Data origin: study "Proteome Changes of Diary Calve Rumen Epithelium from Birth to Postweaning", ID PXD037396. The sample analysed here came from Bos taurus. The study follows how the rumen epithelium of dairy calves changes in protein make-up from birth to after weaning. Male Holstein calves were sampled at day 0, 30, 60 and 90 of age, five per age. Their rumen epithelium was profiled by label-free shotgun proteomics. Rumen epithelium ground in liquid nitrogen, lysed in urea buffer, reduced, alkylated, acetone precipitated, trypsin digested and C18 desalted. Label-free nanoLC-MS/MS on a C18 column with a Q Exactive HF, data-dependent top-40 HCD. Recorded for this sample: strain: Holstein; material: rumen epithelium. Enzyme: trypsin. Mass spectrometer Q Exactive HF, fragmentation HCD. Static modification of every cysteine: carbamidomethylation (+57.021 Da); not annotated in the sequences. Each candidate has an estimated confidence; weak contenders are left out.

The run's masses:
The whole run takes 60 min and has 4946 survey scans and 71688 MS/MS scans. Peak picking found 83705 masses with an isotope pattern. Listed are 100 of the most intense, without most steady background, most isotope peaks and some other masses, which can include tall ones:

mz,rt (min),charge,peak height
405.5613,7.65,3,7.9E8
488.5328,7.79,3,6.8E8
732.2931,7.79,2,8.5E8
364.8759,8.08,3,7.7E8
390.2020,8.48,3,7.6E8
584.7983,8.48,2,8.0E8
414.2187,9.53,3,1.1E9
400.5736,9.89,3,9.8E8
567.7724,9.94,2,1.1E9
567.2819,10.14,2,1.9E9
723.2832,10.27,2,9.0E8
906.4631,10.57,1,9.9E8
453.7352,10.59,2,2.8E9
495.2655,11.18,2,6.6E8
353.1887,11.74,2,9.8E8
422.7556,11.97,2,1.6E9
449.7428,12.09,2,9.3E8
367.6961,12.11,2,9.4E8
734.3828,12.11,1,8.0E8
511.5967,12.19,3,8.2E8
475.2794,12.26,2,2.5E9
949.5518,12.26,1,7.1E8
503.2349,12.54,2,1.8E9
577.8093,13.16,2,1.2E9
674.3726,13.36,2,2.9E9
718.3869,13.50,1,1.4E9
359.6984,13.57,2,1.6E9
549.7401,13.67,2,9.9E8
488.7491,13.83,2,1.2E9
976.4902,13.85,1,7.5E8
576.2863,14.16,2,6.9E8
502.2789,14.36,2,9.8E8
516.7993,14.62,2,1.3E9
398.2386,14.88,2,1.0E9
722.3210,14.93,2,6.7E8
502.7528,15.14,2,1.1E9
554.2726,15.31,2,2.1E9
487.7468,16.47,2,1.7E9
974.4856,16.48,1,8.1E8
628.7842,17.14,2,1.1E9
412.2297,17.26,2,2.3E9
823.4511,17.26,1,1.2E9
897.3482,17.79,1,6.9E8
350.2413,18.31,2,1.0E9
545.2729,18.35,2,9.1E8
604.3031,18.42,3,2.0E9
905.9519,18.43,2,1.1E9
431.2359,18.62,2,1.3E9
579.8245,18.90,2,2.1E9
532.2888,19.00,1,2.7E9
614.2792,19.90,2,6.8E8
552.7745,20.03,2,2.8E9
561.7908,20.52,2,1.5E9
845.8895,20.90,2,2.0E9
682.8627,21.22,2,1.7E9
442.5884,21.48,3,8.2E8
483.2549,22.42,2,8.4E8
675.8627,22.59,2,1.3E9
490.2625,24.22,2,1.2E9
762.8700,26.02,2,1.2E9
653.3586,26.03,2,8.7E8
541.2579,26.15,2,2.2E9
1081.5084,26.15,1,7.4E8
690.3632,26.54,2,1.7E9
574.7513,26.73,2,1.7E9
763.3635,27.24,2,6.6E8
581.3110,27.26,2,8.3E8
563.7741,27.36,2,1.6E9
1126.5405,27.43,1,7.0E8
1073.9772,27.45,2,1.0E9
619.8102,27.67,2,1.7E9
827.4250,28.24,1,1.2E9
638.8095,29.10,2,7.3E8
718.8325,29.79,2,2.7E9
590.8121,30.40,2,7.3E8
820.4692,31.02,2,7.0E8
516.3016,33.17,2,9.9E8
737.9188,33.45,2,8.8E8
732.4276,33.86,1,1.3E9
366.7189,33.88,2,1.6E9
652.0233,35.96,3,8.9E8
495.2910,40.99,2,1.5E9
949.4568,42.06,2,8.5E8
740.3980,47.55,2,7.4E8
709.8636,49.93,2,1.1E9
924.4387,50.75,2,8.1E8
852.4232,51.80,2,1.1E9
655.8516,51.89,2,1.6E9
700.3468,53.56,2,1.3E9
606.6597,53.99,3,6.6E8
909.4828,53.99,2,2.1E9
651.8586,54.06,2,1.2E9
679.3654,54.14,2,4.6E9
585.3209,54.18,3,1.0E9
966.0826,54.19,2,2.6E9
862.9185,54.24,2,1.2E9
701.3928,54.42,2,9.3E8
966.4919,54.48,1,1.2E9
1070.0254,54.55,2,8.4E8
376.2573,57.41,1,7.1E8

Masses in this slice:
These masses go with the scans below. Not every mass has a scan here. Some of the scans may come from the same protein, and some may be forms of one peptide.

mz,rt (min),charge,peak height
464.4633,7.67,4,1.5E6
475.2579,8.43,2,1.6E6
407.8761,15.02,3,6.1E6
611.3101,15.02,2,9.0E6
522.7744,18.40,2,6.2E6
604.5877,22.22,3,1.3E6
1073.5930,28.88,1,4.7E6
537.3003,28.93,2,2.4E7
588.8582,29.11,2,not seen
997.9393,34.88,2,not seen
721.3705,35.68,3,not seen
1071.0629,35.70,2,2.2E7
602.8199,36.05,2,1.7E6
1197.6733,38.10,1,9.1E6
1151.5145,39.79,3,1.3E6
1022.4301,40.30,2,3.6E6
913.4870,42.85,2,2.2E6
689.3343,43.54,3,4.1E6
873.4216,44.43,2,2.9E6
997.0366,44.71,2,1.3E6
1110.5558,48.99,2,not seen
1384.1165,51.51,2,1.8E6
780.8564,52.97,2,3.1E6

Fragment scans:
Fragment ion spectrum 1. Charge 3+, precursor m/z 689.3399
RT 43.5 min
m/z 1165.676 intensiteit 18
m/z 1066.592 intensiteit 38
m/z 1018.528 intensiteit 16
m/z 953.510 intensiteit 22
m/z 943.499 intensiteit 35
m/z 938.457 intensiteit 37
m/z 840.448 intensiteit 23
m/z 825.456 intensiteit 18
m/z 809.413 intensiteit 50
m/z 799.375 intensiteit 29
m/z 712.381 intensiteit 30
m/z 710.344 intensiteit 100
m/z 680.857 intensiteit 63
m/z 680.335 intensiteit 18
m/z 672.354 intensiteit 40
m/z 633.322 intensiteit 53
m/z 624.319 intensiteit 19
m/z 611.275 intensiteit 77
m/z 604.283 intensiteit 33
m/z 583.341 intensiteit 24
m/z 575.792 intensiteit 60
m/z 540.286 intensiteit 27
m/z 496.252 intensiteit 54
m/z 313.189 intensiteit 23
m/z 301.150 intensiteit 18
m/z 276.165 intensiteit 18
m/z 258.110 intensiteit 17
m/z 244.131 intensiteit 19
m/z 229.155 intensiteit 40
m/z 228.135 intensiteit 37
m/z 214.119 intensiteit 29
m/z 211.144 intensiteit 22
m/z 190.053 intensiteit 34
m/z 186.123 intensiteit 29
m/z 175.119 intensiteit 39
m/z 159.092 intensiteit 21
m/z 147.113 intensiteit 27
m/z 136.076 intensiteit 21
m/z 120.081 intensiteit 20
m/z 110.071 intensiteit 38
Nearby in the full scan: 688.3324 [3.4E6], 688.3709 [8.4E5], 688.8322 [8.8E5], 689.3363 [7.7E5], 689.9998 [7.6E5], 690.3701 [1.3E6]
Peptide: LPTSLAEQCQEVVDTYGR
Probability: 0.90
Other contenders: none
Fragment assignments: 175.119 y1; 496.252 y4; 611.275 y5; 710.344 y6; 809.413 y7; 938.457 y8; 211.144 b2; 583.341 b6; 712.381 b7; 840.448 b8; 136.076 imm. Y
Another precursor seems to contribute: NVVLQTLEGHLR (2+, m/z 689.90): 214.119 b2; 313.189 b3; 825.456 y7; 953.510 y8; 1066.592 y9

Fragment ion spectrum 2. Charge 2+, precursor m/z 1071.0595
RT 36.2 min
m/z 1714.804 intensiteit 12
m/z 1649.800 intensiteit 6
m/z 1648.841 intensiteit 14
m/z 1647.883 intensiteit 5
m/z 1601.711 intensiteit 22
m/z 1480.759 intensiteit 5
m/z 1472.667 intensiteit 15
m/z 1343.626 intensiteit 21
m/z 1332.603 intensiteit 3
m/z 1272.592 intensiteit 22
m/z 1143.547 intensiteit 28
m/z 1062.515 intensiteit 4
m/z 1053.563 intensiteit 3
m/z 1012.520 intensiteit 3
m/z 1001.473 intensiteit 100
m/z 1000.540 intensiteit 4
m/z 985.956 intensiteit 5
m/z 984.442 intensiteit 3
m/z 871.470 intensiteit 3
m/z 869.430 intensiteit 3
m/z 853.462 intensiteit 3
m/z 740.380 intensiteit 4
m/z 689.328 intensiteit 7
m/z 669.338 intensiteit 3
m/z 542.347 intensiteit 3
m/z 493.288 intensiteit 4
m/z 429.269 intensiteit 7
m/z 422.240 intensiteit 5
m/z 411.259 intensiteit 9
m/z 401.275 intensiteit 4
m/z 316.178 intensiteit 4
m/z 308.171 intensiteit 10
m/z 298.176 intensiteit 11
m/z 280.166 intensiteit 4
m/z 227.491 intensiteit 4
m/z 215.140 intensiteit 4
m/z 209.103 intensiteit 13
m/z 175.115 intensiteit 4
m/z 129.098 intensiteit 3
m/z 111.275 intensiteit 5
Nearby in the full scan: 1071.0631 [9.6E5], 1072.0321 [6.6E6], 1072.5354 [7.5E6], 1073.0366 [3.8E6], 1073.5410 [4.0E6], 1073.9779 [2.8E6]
Peptide: AHVGKPAPEFQATAVVDGAFK as its M+1 isotope
Probability: 0.55
Other contenders: AHVGKPAPEFQ[Deamidated]ATAVVDGAFK, probability 0.10
Fragment assignments, taking the likeliest candidate: 422.240 y4; 740.380 y14++; 209.103 b2; 308.171 b3; 493.288 b5

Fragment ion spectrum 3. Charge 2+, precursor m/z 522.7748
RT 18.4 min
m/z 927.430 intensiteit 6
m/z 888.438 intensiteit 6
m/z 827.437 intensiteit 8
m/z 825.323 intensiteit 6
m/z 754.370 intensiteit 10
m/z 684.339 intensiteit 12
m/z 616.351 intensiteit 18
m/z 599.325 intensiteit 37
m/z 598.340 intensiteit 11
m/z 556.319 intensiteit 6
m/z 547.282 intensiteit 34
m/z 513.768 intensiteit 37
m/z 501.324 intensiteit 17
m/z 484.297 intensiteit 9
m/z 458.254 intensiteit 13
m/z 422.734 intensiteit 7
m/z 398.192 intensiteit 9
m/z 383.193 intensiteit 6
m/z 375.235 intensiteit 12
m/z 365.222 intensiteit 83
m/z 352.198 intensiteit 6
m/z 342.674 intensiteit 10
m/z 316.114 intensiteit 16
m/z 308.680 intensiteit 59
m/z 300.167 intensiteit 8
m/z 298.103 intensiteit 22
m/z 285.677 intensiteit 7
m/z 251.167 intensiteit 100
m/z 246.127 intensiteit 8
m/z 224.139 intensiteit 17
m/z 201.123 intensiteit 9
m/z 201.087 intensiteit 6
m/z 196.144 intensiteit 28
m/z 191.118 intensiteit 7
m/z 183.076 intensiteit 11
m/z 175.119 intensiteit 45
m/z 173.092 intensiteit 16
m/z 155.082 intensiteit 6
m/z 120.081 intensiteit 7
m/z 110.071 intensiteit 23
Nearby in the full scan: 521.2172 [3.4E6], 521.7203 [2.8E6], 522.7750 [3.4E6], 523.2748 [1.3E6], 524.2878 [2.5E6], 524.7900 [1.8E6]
Peptide: EGEEVRGLR
Probability: 0.90
Other contenders: none
Fragment assignments: 175.119 y1; 501.324 y4; 251.167 y4++; 365.222 y6++; 458.254 y8++; 316.114 b3; 484.297 y4-NH3; 298.103 b3-H2O; 513.768 prec-H2O++

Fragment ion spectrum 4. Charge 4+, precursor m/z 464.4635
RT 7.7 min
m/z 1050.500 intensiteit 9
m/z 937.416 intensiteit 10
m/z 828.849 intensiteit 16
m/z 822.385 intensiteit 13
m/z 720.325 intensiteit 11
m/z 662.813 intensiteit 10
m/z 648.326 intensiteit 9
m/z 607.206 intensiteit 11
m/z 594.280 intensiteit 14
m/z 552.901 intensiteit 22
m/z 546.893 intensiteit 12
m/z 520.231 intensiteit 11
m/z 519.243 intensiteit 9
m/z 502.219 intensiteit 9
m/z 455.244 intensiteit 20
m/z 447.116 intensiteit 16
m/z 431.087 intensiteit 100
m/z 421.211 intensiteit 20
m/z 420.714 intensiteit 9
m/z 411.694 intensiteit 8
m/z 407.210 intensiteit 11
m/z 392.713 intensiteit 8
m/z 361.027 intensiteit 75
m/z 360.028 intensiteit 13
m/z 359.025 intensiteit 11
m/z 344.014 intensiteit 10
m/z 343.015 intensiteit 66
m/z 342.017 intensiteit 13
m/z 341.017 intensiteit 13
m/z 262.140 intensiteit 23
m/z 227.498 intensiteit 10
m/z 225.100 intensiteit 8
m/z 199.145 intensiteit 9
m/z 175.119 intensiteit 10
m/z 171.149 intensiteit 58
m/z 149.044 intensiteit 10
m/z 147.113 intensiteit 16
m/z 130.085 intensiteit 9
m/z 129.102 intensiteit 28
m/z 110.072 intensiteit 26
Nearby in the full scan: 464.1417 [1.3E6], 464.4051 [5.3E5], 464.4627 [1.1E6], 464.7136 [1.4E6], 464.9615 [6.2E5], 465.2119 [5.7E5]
Peptide: VVGCDHHLDSSKEEDK
Probability: 0.99
Other contenders: none
Fragment assignments: 147.113 y1; 262.140 y2; 520.231 y4; 648.326 y5; 822.385 y7; 411.694 y7++; 937.416 y8; 1050.500 y9; 594.280 y10++; 662.813 y11++; 720.325 y12++; 828.849 y14++; 552.901 y14+++; 199.145 b2; 129.102 y1-H2O; 130.085 y1-NH3; 502.219 y4-H2O; 171.149 a2; 110.072 imm. H

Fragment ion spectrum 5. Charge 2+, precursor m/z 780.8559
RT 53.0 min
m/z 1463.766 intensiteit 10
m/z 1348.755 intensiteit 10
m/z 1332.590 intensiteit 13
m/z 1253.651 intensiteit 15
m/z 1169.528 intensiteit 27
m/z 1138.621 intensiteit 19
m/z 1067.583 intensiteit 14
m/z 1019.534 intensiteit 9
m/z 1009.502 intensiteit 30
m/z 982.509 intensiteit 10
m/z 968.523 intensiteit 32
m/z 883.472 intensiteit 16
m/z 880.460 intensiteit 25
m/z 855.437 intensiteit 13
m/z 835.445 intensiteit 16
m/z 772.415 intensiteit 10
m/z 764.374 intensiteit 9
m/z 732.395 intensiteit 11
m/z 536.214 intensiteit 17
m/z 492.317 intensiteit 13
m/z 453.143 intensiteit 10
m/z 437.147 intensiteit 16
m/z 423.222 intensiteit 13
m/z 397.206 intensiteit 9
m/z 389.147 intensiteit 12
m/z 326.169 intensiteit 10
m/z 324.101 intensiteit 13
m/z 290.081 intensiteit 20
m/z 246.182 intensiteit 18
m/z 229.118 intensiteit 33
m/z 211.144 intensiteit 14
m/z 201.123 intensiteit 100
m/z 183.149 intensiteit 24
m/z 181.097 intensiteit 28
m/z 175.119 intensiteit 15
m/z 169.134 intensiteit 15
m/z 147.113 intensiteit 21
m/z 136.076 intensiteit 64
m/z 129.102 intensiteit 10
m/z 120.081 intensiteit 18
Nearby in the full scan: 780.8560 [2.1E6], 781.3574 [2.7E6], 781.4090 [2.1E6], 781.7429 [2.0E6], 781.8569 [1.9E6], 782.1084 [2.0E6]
Peptide: DIYCEVCEFVVK
Probability: 0.99
Other contenders: none
Fragment assignments: 147.113 y1; 246.182 y2; 492.317 y4; 880.460 y7; 1009.502 y8; 1169.528 y9; 1332.590 y10; 229.118 b2; 129.102 y1-H2O; 201.123 a2; 290.081 internal CE; 324.101 internal YC; 389.147 internal CEV; 437.147 internal CEF; 453.143 internal YCE; 536.214 internal VCEF; 120.081 imm. F; 136.076 imm. Y

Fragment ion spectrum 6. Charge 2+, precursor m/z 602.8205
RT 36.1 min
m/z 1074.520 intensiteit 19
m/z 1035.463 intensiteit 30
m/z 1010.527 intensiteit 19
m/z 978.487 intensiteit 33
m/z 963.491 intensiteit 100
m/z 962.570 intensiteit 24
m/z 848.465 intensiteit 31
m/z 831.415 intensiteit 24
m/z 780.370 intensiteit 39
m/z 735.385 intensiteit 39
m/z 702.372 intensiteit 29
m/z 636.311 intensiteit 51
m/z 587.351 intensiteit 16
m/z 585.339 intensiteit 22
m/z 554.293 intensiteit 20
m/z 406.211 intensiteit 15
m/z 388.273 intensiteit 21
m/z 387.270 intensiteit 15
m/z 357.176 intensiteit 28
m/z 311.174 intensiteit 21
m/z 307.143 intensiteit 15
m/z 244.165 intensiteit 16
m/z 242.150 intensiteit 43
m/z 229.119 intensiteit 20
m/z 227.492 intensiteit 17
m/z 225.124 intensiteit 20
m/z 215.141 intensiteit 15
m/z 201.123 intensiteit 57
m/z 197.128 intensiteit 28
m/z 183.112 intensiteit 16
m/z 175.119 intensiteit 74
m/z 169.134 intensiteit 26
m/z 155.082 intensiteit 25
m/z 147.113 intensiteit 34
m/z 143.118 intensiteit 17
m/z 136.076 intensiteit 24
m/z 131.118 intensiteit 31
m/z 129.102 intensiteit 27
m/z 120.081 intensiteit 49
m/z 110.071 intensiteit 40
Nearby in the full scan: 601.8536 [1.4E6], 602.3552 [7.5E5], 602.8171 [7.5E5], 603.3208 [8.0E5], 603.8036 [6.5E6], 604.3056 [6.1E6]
Peptide: LQDLVSCITR
Probability: 0.99
Other contenders: none
Fragment assignments: 175.119 y1; 636.311 y5; 735.385 y6; 848.465 y7; 963.491 y8; 242.150 b2; 357.176 b3; 1074.520 y9-NH3; 225.124 b2-NH3

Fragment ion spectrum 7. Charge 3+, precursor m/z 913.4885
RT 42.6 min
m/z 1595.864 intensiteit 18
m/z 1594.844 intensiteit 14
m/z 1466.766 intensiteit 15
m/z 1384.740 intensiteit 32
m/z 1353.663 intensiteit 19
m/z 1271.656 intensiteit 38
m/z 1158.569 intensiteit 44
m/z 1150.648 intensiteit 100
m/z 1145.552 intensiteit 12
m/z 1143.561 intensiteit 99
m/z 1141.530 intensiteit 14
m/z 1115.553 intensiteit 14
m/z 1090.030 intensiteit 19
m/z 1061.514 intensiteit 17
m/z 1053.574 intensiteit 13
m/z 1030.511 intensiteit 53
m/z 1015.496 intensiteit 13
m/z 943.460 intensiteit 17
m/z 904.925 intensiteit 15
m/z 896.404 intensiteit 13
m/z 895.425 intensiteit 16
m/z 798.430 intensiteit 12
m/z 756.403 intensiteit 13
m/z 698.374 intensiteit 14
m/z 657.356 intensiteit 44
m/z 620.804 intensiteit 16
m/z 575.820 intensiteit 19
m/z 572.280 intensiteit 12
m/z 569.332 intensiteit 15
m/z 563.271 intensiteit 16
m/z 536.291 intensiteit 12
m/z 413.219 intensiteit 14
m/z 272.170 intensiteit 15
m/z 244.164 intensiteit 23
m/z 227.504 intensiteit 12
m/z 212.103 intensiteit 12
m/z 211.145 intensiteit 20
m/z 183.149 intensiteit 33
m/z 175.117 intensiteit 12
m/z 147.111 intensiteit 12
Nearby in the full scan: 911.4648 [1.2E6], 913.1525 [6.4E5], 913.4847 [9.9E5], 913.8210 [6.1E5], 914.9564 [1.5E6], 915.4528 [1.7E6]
Peptide: RLEGIETDTQPILLQSCTGLVTHR as its M+1 isotope
Probability: 0.99
Other contenders: none
Fragment assignments: 175.117 y1; 413.219 y3; 943.460 y8; 1030.511 y9; 1158.569 y10; 1271.656 y11; 1384.740 y12; 1594.844 y14; 569.332 b5; 698.374 b6; 1015.496 b9; 1143.561 b10; 572.280 b10++; 620.804 b11++; 1353.663 b12; 1466.766 b13; 1141.530 y10-NH3; 563.271 b10-H2O++; 1115.553 a10

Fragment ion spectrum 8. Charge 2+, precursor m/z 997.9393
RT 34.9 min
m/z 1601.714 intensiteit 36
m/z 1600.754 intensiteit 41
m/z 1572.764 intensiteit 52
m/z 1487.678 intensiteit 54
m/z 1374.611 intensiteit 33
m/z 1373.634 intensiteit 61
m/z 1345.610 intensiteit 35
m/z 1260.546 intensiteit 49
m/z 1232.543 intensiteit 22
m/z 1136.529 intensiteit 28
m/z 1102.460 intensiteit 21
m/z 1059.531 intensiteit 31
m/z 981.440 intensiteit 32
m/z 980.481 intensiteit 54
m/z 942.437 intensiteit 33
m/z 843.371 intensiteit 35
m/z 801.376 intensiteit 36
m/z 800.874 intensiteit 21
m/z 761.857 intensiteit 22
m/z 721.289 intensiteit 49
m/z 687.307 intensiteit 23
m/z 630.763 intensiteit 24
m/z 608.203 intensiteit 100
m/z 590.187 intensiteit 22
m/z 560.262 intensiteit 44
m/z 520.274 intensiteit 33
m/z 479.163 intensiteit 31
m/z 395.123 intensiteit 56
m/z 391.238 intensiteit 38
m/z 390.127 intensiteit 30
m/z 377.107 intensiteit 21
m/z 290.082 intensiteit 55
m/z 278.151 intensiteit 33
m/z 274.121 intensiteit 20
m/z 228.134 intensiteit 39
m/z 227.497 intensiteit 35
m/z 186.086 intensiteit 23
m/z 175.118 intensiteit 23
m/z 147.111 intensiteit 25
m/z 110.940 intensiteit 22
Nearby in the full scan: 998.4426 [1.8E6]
Peptide: GQMSRPGEVCSALNLCES
Probability: 0.99
Other contenders: none
Fragment assignments: 395.123 y3; 186.086 b2; 560.262 b5; 843.371 b8; 942.437 b9; 1102.460 b10; 1260.546 b12; 1373.634 b13; 687.307 b13++; 1487.678 b14; 1600.754 b15; 800.874 b15++; 377.107 y3-H2O; 1232.543 a12; 1572.764 a15; 801.376 b15++ 13C

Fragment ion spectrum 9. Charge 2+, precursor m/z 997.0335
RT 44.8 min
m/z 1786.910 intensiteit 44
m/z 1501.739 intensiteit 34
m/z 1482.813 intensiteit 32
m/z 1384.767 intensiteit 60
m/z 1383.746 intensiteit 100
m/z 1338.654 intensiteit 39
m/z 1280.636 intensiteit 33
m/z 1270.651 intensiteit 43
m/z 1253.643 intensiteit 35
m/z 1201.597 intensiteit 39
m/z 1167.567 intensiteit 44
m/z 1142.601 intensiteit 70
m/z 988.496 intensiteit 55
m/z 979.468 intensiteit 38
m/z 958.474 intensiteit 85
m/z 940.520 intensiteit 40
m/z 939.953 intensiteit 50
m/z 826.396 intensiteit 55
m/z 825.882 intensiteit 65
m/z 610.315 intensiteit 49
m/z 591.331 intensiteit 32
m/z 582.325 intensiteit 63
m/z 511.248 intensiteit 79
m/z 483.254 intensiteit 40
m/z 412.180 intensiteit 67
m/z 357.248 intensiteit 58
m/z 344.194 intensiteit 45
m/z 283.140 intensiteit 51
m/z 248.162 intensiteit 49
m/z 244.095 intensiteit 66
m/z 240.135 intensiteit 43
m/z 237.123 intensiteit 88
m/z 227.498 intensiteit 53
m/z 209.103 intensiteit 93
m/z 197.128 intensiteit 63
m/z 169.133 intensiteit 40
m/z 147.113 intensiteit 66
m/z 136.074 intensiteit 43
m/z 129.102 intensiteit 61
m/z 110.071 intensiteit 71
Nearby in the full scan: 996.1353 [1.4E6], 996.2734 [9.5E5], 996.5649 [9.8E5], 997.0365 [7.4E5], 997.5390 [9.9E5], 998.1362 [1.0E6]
Peptide: [Gln->pyro-Glu]-QKGDVVLQSDHVIETLTK
Probability: 0.99
Other contenders: none
Fragment assignments: 147.113 y1; 248.162 y2; 591.331 y5; 1142.601 y10; 1270.651 y11; 1383.746 y12; 1482.813 y13; 240.135 b2; 412.180 b4; 511.248 b5; 610.315 b6; 129.102 y1-H2O; 1253.643 y11-NH3; 483.254 a5; 582.325 a6; 110.071 imm. H

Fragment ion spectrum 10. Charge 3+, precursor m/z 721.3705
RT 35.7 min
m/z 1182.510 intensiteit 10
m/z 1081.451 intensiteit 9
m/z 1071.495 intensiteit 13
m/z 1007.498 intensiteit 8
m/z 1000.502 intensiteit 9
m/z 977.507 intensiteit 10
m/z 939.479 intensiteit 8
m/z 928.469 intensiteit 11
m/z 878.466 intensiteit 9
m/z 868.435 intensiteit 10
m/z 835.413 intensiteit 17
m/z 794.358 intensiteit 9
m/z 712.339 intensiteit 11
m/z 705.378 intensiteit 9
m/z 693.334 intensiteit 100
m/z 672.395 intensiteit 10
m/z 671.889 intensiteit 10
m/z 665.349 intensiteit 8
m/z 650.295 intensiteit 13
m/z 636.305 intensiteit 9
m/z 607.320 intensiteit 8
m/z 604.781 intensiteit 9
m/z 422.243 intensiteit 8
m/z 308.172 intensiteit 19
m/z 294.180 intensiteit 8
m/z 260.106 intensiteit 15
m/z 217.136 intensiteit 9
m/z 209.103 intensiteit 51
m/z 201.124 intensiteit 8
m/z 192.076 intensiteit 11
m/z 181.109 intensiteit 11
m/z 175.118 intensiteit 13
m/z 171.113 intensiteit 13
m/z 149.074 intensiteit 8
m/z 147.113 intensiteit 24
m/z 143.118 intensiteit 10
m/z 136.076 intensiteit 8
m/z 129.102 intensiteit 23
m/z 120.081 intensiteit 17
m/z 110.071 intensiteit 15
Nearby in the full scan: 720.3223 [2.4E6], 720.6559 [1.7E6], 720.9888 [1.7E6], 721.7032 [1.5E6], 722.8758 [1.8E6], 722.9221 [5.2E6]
Peptide: AHVGKPAPEFQATAVVDGAFK with a sodium ion in place of a proton (+21.982 Da) (unlocalised)
Probability: 0.40
Other contenders: none
Fragment assignments: 147.113 y1; 294.180 y2; 422.243 y4; 835.413 y16++; 977.507 y19++; 209.103 b2; 308.172 b3; 129.102 y1-H2O; 181.109 a2; 110.071 imm. H; 120.081 imm. F

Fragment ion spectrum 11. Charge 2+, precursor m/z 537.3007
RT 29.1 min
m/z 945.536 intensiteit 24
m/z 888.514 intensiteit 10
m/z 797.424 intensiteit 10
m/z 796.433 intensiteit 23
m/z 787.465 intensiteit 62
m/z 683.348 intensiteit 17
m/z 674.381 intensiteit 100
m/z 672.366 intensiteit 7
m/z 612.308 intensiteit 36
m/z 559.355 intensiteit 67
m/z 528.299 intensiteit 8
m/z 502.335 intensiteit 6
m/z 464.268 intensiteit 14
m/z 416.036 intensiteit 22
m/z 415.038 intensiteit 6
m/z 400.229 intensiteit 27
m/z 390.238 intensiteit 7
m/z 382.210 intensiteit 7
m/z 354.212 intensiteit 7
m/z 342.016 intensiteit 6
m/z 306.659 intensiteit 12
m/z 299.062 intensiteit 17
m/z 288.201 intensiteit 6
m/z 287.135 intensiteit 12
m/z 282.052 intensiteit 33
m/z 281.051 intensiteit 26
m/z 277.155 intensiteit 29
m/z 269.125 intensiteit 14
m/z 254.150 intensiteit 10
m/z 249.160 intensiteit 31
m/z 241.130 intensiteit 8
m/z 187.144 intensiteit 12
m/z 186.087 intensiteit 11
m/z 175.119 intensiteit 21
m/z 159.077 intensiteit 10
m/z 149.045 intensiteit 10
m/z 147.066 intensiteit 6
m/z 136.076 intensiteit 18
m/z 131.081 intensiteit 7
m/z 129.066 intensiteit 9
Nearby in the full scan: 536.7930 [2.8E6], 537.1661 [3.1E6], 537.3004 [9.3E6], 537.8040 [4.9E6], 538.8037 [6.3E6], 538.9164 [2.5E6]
Peptide: GAGTLDGTLIR
Probability: 0.99
Other contenders: none
Fragment assignments: 175.119 y1; 288.201 y2; 502.335 y4; 559.355 y5; 674.381 y6; 787.465 y7; 888.514 y8; 945.536 y9; 129.066 b2; 186.087 b3; 287.135 b4; 464.268 y9-H2O++; 269.125 b4-H2O; 382.210 b5-H2O; 528.299 prec-H2O++; 131.081 internal GT-CO; 159.077 internal GT

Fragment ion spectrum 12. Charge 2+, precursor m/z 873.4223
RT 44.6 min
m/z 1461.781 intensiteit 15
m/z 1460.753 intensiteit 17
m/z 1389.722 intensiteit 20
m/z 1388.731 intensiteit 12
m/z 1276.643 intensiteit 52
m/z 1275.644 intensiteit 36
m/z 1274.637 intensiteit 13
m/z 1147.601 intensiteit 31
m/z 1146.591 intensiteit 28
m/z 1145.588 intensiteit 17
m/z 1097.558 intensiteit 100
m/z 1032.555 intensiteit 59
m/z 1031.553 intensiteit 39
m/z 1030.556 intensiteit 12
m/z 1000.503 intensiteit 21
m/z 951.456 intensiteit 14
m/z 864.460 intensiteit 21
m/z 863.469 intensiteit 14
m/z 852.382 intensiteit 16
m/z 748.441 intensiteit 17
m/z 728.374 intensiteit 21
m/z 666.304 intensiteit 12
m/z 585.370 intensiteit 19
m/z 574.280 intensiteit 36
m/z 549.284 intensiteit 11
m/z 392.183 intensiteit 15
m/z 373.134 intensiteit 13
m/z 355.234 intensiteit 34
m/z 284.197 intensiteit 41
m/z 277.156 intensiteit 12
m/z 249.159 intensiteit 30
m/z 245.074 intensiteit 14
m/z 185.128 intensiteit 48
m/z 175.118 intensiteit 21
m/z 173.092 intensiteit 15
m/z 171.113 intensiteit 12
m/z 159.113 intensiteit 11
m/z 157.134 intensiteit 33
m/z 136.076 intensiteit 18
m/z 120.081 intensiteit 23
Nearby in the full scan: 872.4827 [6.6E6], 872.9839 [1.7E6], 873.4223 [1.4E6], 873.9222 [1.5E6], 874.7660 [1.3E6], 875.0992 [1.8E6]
Peptide: IYDEQPPNVEEWVK
Probability: 0.90
Other contenders: none
Fragment assignments: 1000.503 y8; 1097.558 y9; 549.284 y9++; 277.156 b2; 392.183 b3; 249.159 a2; 373.134 internal DEQ; 666.304 internal PPNVEE; 136.076 imm. Y

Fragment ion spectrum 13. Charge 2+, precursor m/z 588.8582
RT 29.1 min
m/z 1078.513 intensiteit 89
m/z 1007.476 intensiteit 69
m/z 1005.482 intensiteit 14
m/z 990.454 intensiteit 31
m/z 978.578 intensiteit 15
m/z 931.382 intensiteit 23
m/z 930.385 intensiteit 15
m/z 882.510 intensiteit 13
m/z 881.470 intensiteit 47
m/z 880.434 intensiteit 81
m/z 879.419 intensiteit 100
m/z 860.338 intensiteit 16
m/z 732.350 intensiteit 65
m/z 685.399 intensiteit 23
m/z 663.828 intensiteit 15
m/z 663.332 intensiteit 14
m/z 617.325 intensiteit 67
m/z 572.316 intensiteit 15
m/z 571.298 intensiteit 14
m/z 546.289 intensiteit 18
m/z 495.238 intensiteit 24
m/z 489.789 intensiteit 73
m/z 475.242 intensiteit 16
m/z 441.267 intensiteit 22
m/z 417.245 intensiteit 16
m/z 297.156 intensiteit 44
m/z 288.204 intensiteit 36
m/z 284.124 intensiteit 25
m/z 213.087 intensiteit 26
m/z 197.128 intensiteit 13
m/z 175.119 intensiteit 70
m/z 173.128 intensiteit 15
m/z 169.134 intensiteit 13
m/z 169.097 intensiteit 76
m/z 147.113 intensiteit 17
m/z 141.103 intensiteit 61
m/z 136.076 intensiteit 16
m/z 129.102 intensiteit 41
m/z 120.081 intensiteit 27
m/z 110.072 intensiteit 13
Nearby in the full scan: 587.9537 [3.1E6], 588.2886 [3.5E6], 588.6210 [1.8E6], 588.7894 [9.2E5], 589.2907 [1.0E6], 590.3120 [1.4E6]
Peptide: VVPPVLATQPR
Probability: 0.99
Other contenders: none
Fragment assignments: 175.119 y1; 572.316 y5; 685.399 y6; 441.267 y8++; 978.578 y9; 489.789 y9++

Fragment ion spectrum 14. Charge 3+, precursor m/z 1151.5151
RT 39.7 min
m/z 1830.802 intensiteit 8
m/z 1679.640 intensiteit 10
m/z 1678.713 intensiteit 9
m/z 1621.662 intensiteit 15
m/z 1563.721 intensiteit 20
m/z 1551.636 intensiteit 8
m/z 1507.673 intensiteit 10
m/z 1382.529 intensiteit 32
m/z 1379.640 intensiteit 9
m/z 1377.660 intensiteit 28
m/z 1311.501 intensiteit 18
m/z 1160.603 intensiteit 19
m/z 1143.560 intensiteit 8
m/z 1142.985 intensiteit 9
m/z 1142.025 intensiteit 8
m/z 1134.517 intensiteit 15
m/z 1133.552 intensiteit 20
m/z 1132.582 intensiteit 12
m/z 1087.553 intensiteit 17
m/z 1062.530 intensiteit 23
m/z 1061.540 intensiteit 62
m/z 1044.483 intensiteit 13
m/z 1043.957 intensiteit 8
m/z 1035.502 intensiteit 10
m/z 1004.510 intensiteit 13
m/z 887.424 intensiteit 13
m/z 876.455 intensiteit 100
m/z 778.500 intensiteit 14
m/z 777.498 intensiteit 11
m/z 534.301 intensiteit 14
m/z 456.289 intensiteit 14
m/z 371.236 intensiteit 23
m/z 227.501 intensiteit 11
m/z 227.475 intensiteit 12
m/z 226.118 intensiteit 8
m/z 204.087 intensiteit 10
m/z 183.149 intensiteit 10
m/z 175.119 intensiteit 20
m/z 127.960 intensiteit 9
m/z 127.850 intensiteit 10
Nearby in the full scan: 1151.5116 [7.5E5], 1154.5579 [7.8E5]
Peptide: GSQFGCCYDHVAPAAGPLGEGCVGQPSSAYPVR as its M+1 isotope
Probability: 0.90
Other contenders: none
Fragment assignments: 175.119 y1; 371.236 y3; 534.301 y4; 876.455 y8; 1004.510 y9; 1061.540 y10; 1160.603 y11; 1377.660 y13; 1563.721 y15; 887.424 y17++; 1035.502 y21++; 1311.501 b11; 1382.529 b12; 1621.662 b15; 1143.560 y11-NH3; 1062.530 y22-NH3++; 1507.673 y29-H2O++; 226.118 internal QP

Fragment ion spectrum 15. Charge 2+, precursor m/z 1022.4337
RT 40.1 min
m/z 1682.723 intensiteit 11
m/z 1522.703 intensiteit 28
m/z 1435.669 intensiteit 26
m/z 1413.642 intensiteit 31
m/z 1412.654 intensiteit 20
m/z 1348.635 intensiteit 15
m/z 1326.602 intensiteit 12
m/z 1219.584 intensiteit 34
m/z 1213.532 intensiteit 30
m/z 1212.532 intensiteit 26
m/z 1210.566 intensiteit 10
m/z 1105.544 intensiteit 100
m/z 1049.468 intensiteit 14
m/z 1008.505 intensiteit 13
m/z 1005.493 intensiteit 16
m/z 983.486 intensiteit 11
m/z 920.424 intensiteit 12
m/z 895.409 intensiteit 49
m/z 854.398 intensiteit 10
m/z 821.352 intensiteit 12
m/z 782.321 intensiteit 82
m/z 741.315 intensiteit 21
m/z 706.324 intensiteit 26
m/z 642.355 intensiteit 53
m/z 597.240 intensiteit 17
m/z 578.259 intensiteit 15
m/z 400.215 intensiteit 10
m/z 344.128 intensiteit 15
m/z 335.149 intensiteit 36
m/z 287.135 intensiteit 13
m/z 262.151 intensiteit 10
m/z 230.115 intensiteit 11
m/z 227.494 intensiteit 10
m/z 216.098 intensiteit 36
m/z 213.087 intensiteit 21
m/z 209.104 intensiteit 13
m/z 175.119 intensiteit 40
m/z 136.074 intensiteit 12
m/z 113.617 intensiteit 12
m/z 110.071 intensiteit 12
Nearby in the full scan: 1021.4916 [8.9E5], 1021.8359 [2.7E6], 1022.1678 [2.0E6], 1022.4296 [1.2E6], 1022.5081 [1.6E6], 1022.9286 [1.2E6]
Peptide: ETMCSSENPILGQCFDR
Probability: 0.99
Other contenders: none
Fragment assignments: 175.119 y1; 597.240 y4; 782.321 y6; 895.409 y7; 1008.505 y8; 1105.544 y9; 1219.584 y10; 1348.635 y11; 1435.669 y12; 1522.703 y13; 1682.723 y14; 213.087 b2-H2O; 344.128 b3-H2O
Another precursor seems to contribute: NTALETLHQNSITQVSIYEVDKQDCR (3+, m/z 1021.50): 216.098 b2; 287.135 b3; 335.149 y2; 821.352 y6; 920.424 y7; 1049.468 y8; 1212.532 y9; 1412.654 y11

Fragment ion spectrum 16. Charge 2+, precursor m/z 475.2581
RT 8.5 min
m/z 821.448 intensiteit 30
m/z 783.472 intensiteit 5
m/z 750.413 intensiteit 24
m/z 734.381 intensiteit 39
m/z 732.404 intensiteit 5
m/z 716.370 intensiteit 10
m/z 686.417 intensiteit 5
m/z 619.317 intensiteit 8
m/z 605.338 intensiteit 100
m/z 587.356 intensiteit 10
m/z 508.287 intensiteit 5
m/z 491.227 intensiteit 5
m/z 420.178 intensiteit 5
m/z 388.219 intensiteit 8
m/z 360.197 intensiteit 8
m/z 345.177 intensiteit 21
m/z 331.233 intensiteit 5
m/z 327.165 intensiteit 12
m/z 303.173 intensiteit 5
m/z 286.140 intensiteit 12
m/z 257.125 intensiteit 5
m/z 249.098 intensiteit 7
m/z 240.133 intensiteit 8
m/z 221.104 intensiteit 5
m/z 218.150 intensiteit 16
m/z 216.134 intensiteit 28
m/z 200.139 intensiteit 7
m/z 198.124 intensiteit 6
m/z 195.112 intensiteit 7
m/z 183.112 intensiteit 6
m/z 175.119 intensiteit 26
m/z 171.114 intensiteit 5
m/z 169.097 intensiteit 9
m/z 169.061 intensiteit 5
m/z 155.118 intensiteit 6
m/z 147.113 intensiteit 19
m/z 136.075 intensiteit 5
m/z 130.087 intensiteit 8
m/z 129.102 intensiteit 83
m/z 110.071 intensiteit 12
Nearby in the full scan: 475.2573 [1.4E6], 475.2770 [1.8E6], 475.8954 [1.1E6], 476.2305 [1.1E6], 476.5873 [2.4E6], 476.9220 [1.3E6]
Peptide: SKEPAYVR
Probability: 0.98
Other contenders: none
Fragment assignments: 175.119 y1; 508.287 y4; 605.338 y5; 303.173 y5++; 734.381 y6; 216.134 b2; 345.177 b3; 716.370 y6-H2O; 198.124 b2-H2O; 327.165 b3-H2O; 169.097 internal PA; 136.075 imm. Y

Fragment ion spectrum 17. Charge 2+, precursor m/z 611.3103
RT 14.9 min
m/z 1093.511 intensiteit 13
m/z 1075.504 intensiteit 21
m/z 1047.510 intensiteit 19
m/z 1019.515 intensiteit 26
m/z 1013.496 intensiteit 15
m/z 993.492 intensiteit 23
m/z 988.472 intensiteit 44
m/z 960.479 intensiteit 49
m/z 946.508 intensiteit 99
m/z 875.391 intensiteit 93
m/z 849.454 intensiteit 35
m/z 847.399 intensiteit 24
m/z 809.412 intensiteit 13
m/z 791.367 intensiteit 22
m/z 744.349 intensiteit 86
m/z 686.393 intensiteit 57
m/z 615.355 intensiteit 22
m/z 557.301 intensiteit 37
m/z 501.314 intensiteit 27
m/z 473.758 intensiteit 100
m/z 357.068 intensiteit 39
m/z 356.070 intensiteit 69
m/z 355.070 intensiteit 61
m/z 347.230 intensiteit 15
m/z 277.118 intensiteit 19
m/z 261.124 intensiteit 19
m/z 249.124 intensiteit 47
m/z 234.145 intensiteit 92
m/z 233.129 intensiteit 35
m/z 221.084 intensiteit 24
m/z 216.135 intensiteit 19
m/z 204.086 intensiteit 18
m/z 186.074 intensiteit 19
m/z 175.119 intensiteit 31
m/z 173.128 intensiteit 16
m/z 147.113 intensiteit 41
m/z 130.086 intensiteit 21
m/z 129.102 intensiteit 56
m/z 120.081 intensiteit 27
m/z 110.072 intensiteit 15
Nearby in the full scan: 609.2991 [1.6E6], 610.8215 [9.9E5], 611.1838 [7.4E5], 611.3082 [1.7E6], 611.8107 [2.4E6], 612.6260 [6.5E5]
Peptide: LRDTEEMLSK
Probability: 0.90
Other contenders: none
Fragment assignments: 147.113 y1; 234.145 y2; 347.230 y3; 744.349 b6; 875.391 b7; 988.472 b8; 1075.504 b9; 129.102 y1-H2O; 130.086 y1-NH3; 216.135 y2-H2O; 847.399 a7; 960.479 a8; 1047.510 a9

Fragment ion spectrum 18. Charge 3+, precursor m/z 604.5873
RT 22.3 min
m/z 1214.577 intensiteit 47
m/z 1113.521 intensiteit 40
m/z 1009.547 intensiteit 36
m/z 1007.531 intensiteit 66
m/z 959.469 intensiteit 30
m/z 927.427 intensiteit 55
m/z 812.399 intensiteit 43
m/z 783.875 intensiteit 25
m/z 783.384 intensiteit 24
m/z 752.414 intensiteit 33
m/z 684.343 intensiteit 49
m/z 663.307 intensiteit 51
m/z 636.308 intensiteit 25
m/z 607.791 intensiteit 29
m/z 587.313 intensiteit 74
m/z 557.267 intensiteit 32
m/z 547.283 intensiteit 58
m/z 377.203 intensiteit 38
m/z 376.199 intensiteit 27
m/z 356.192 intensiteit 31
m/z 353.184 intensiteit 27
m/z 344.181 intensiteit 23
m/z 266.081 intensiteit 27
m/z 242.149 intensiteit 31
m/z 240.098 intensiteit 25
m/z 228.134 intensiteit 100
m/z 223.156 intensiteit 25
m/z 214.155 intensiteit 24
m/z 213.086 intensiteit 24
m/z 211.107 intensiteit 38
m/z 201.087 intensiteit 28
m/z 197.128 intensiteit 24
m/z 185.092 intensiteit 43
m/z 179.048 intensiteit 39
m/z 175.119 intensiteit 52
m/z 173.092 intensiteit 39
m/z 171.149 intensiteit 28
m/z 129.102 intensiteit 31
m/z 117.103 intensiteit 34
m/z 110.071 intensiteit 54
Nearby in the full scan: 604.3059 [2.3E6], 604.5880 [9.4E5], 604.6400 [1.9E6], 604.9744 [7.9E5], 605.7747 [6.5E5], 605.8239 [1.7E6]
Peptide: AEQCAEFDSHEFQGR as its M+1 isotope
Probability: 0.45
Other contenders: none
Fragment assignments: 175.119 y1; 636.308 y5; 201.087 b2; 173.092 a2; 110.071 imm. H

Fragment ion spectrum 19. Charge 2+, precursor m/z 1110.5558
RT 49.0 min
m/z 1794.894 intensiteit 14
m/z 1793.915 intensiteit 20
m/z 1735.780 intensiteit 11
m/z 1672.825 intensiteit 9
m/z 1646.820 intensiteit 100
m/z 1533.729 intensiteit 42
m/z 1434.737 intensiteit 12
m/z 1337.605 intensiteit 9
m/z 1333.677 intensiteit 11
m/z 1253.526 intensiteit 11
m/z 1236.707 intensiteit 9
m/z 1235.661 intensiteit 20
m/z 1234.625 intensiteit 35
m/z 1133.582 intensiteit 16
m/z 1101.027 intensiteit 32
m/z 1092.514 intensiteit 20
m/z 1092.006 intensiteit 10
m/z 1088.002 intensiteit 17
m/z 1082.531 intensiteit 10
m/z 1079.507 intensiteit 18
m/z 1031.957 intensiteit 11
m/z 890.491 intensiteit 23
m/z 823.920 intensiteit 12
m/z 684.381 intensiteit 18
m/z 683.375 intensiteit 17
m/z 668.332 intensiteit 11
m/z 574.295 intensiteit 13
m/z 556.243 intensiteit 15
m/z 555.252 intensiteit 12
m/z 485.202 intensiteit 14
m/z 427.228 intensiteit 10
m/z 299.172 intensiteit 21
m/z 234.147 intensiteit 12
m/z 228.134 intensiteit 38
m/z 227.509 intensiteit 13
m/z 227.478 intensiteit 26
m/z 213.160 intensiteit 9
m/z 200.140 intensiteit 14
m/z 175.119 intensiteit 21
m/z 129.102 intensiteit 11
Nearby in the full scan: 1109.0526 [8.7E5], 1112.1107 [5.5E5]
Peptide: NLAQFPDTVTGADTSSLVEVR
Probability: 0.99
Other contenders: none
Fragment assignments: 175.119 y1; 890.491 y8; 1133.582 y11; 1234.625 y12; 1333.677 y13; 1434.737 y14; 1646.820 y16; 823.920 y16++; 1793.915 y17; 228.134 b2; 299.172 b3; 427.228 b4; 574.295 b5; 200.140 a2; 213.160 internal LV

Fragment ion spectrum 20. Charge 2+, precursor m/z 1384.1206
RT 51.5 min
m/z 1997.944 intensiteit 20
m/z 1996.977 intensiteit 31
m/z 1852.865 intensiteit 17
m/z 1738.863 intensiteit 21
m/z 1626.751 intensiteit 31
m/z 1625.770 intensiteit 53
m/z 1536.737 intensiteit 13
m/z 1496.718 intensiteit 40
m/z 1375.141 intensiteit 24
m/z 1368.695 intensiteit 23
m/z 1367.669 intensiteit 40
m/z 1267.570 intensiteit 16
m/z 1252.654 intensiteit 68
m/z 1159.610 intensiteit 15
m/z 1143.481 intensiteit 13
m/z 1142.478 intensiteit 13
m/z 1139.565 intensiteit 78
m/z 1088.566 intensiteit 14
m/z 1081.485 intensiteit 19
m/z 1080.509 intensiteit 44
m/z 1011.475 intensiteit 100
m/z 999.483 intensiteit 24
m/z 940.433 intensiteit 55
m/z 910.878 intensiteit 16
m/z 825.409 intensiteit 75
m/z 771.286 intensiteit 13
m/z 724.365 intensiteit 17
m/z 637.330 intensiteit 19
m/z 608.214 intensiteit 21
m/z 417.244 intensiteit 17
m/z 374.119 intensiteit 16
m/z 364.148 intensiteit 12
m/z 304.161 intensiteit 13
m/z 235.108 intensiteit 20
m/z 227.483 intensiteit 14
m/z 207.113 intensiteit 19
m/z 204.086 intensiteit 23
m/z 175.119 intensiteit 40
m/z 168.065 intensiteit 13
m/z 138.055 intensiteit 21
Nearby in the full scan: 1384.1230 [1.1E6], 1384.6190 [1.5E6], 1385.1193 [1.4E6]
Peptide: AYEEDYGSNLEEDIKADTSGYLER
Probability: 0.99
Other contenders: none
Fragment assignments: 175.119 y1; 304.161 y2; 417.244 y3; 637.330 y5; 724.365 y6; 825.409 y7; 940.433 y8; 1011.475 y9; 1139.565 y10; 1252.654 y11; 1367.669 y12; 1496.718 y13; 1625.770 y14; 1738.863 y15; 1852.865 y16; 1996.977 y18; 1080.509 y19++; 235.108 b2; 364.148 b3; 608.214 b5; 771.286 b6; 1142.478 b10; 207.113 a2; 374.119 internal EED; 1143.481 b10 13C

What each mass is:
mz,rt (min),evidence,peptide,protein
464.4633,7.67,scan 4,VVGCDHHLDSSKEEDK,PAPLN
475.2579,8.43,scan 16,SKEPAYVR,MYO1C
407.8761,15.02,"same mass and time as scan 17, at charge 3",LRDTEEMLSK,CHMP4B
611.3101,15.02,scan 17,LRDTEEMLSK,CHMP4B
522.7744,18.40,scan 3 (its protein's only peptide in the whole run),EGEEVRGLR,CEP250 (rests on one peptide)
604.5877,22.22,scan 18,AEQCAEFDSHEFQGR as its M+1 isotope (only a guess),"PAPLN, if the peptide is right"
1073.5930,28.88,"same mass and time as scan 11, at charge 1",GAGTLDGTLIR,ANXA8
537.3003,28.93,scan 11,GAGTLDGTLIR,ANXA8
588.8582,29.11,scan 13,VVPPVLATQPR,PAPLN
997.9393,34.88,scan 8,GQMSRPGEVCSALNLCES,a variant or close relative of PSAP
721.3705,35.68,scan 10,AHVGKPAPEFQATAVVDGAFK with a sodium ion in place of a proton (+21.982 Da); the site is not settled (only a guess),"PRDX2, if the peptide is right"
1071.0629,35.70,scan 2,AHVGKPAPEFQATAVVDGAFK as its M+1 isotope (uncertain),"PRDX2, if the peptide is right"
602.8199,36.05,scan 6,LQDLVSCITR,PML
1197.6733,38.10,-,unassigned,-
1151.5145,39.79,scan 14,GSQFGCCYDHVAPAAGPLGEGCVGQPSSAYPVR as its M+1 isotope,PAPLN
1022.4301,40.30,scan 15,ETMCSSENPILGQCFDR,MYO1C
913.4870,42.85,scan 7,RLEGIETDTQPILLQSCTGLVTHR as its M+1 isotope,SVIL
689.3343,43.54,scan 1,LPTSLAEQCQEVVDTYGR,a variant or close relative of PSAP
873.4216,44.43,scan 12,IYDEQPPNVEEWVK,OCLN
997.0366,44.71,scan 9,[Gln->pyro-Glu]-QKGDVVLQSDHVIETLTK,MYO1C
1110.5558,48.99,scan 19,NLAQFPDTVTGADTSSLVEVR,EPHA4
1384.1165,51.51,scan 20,AYEEDYGSNLEEDIKADTSGYLER,ANXA8
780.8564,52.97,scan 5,DIYCEVCEFVVK,PSAP

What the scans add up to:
- Scans 1, 5 and 8: 3 peptides of Prosaposin (PSAP, P26779) or of its close relatives.
- Scans 4, 13 and 14: 3 peptides of Papilin (PAPLN, A0AAA9RVQ1). These scans cover residues 176-191, 757-789 and 1249-1259 of its 1313 residues. Scan 18 may belong here too.
- Scans 9, 15 and 16: 3 peptides of Unconventional myosin-Ic (MYO1C, Q27966). These scans cover residues 572-588, 617-624 and 988-1005 of its 1063 residues.
- Scans 11 and 20: 2 peptides of Annexin A8 (ANXA8, Q95L54). These scans cover residues 134-157 and 268-278 of its 327 residues.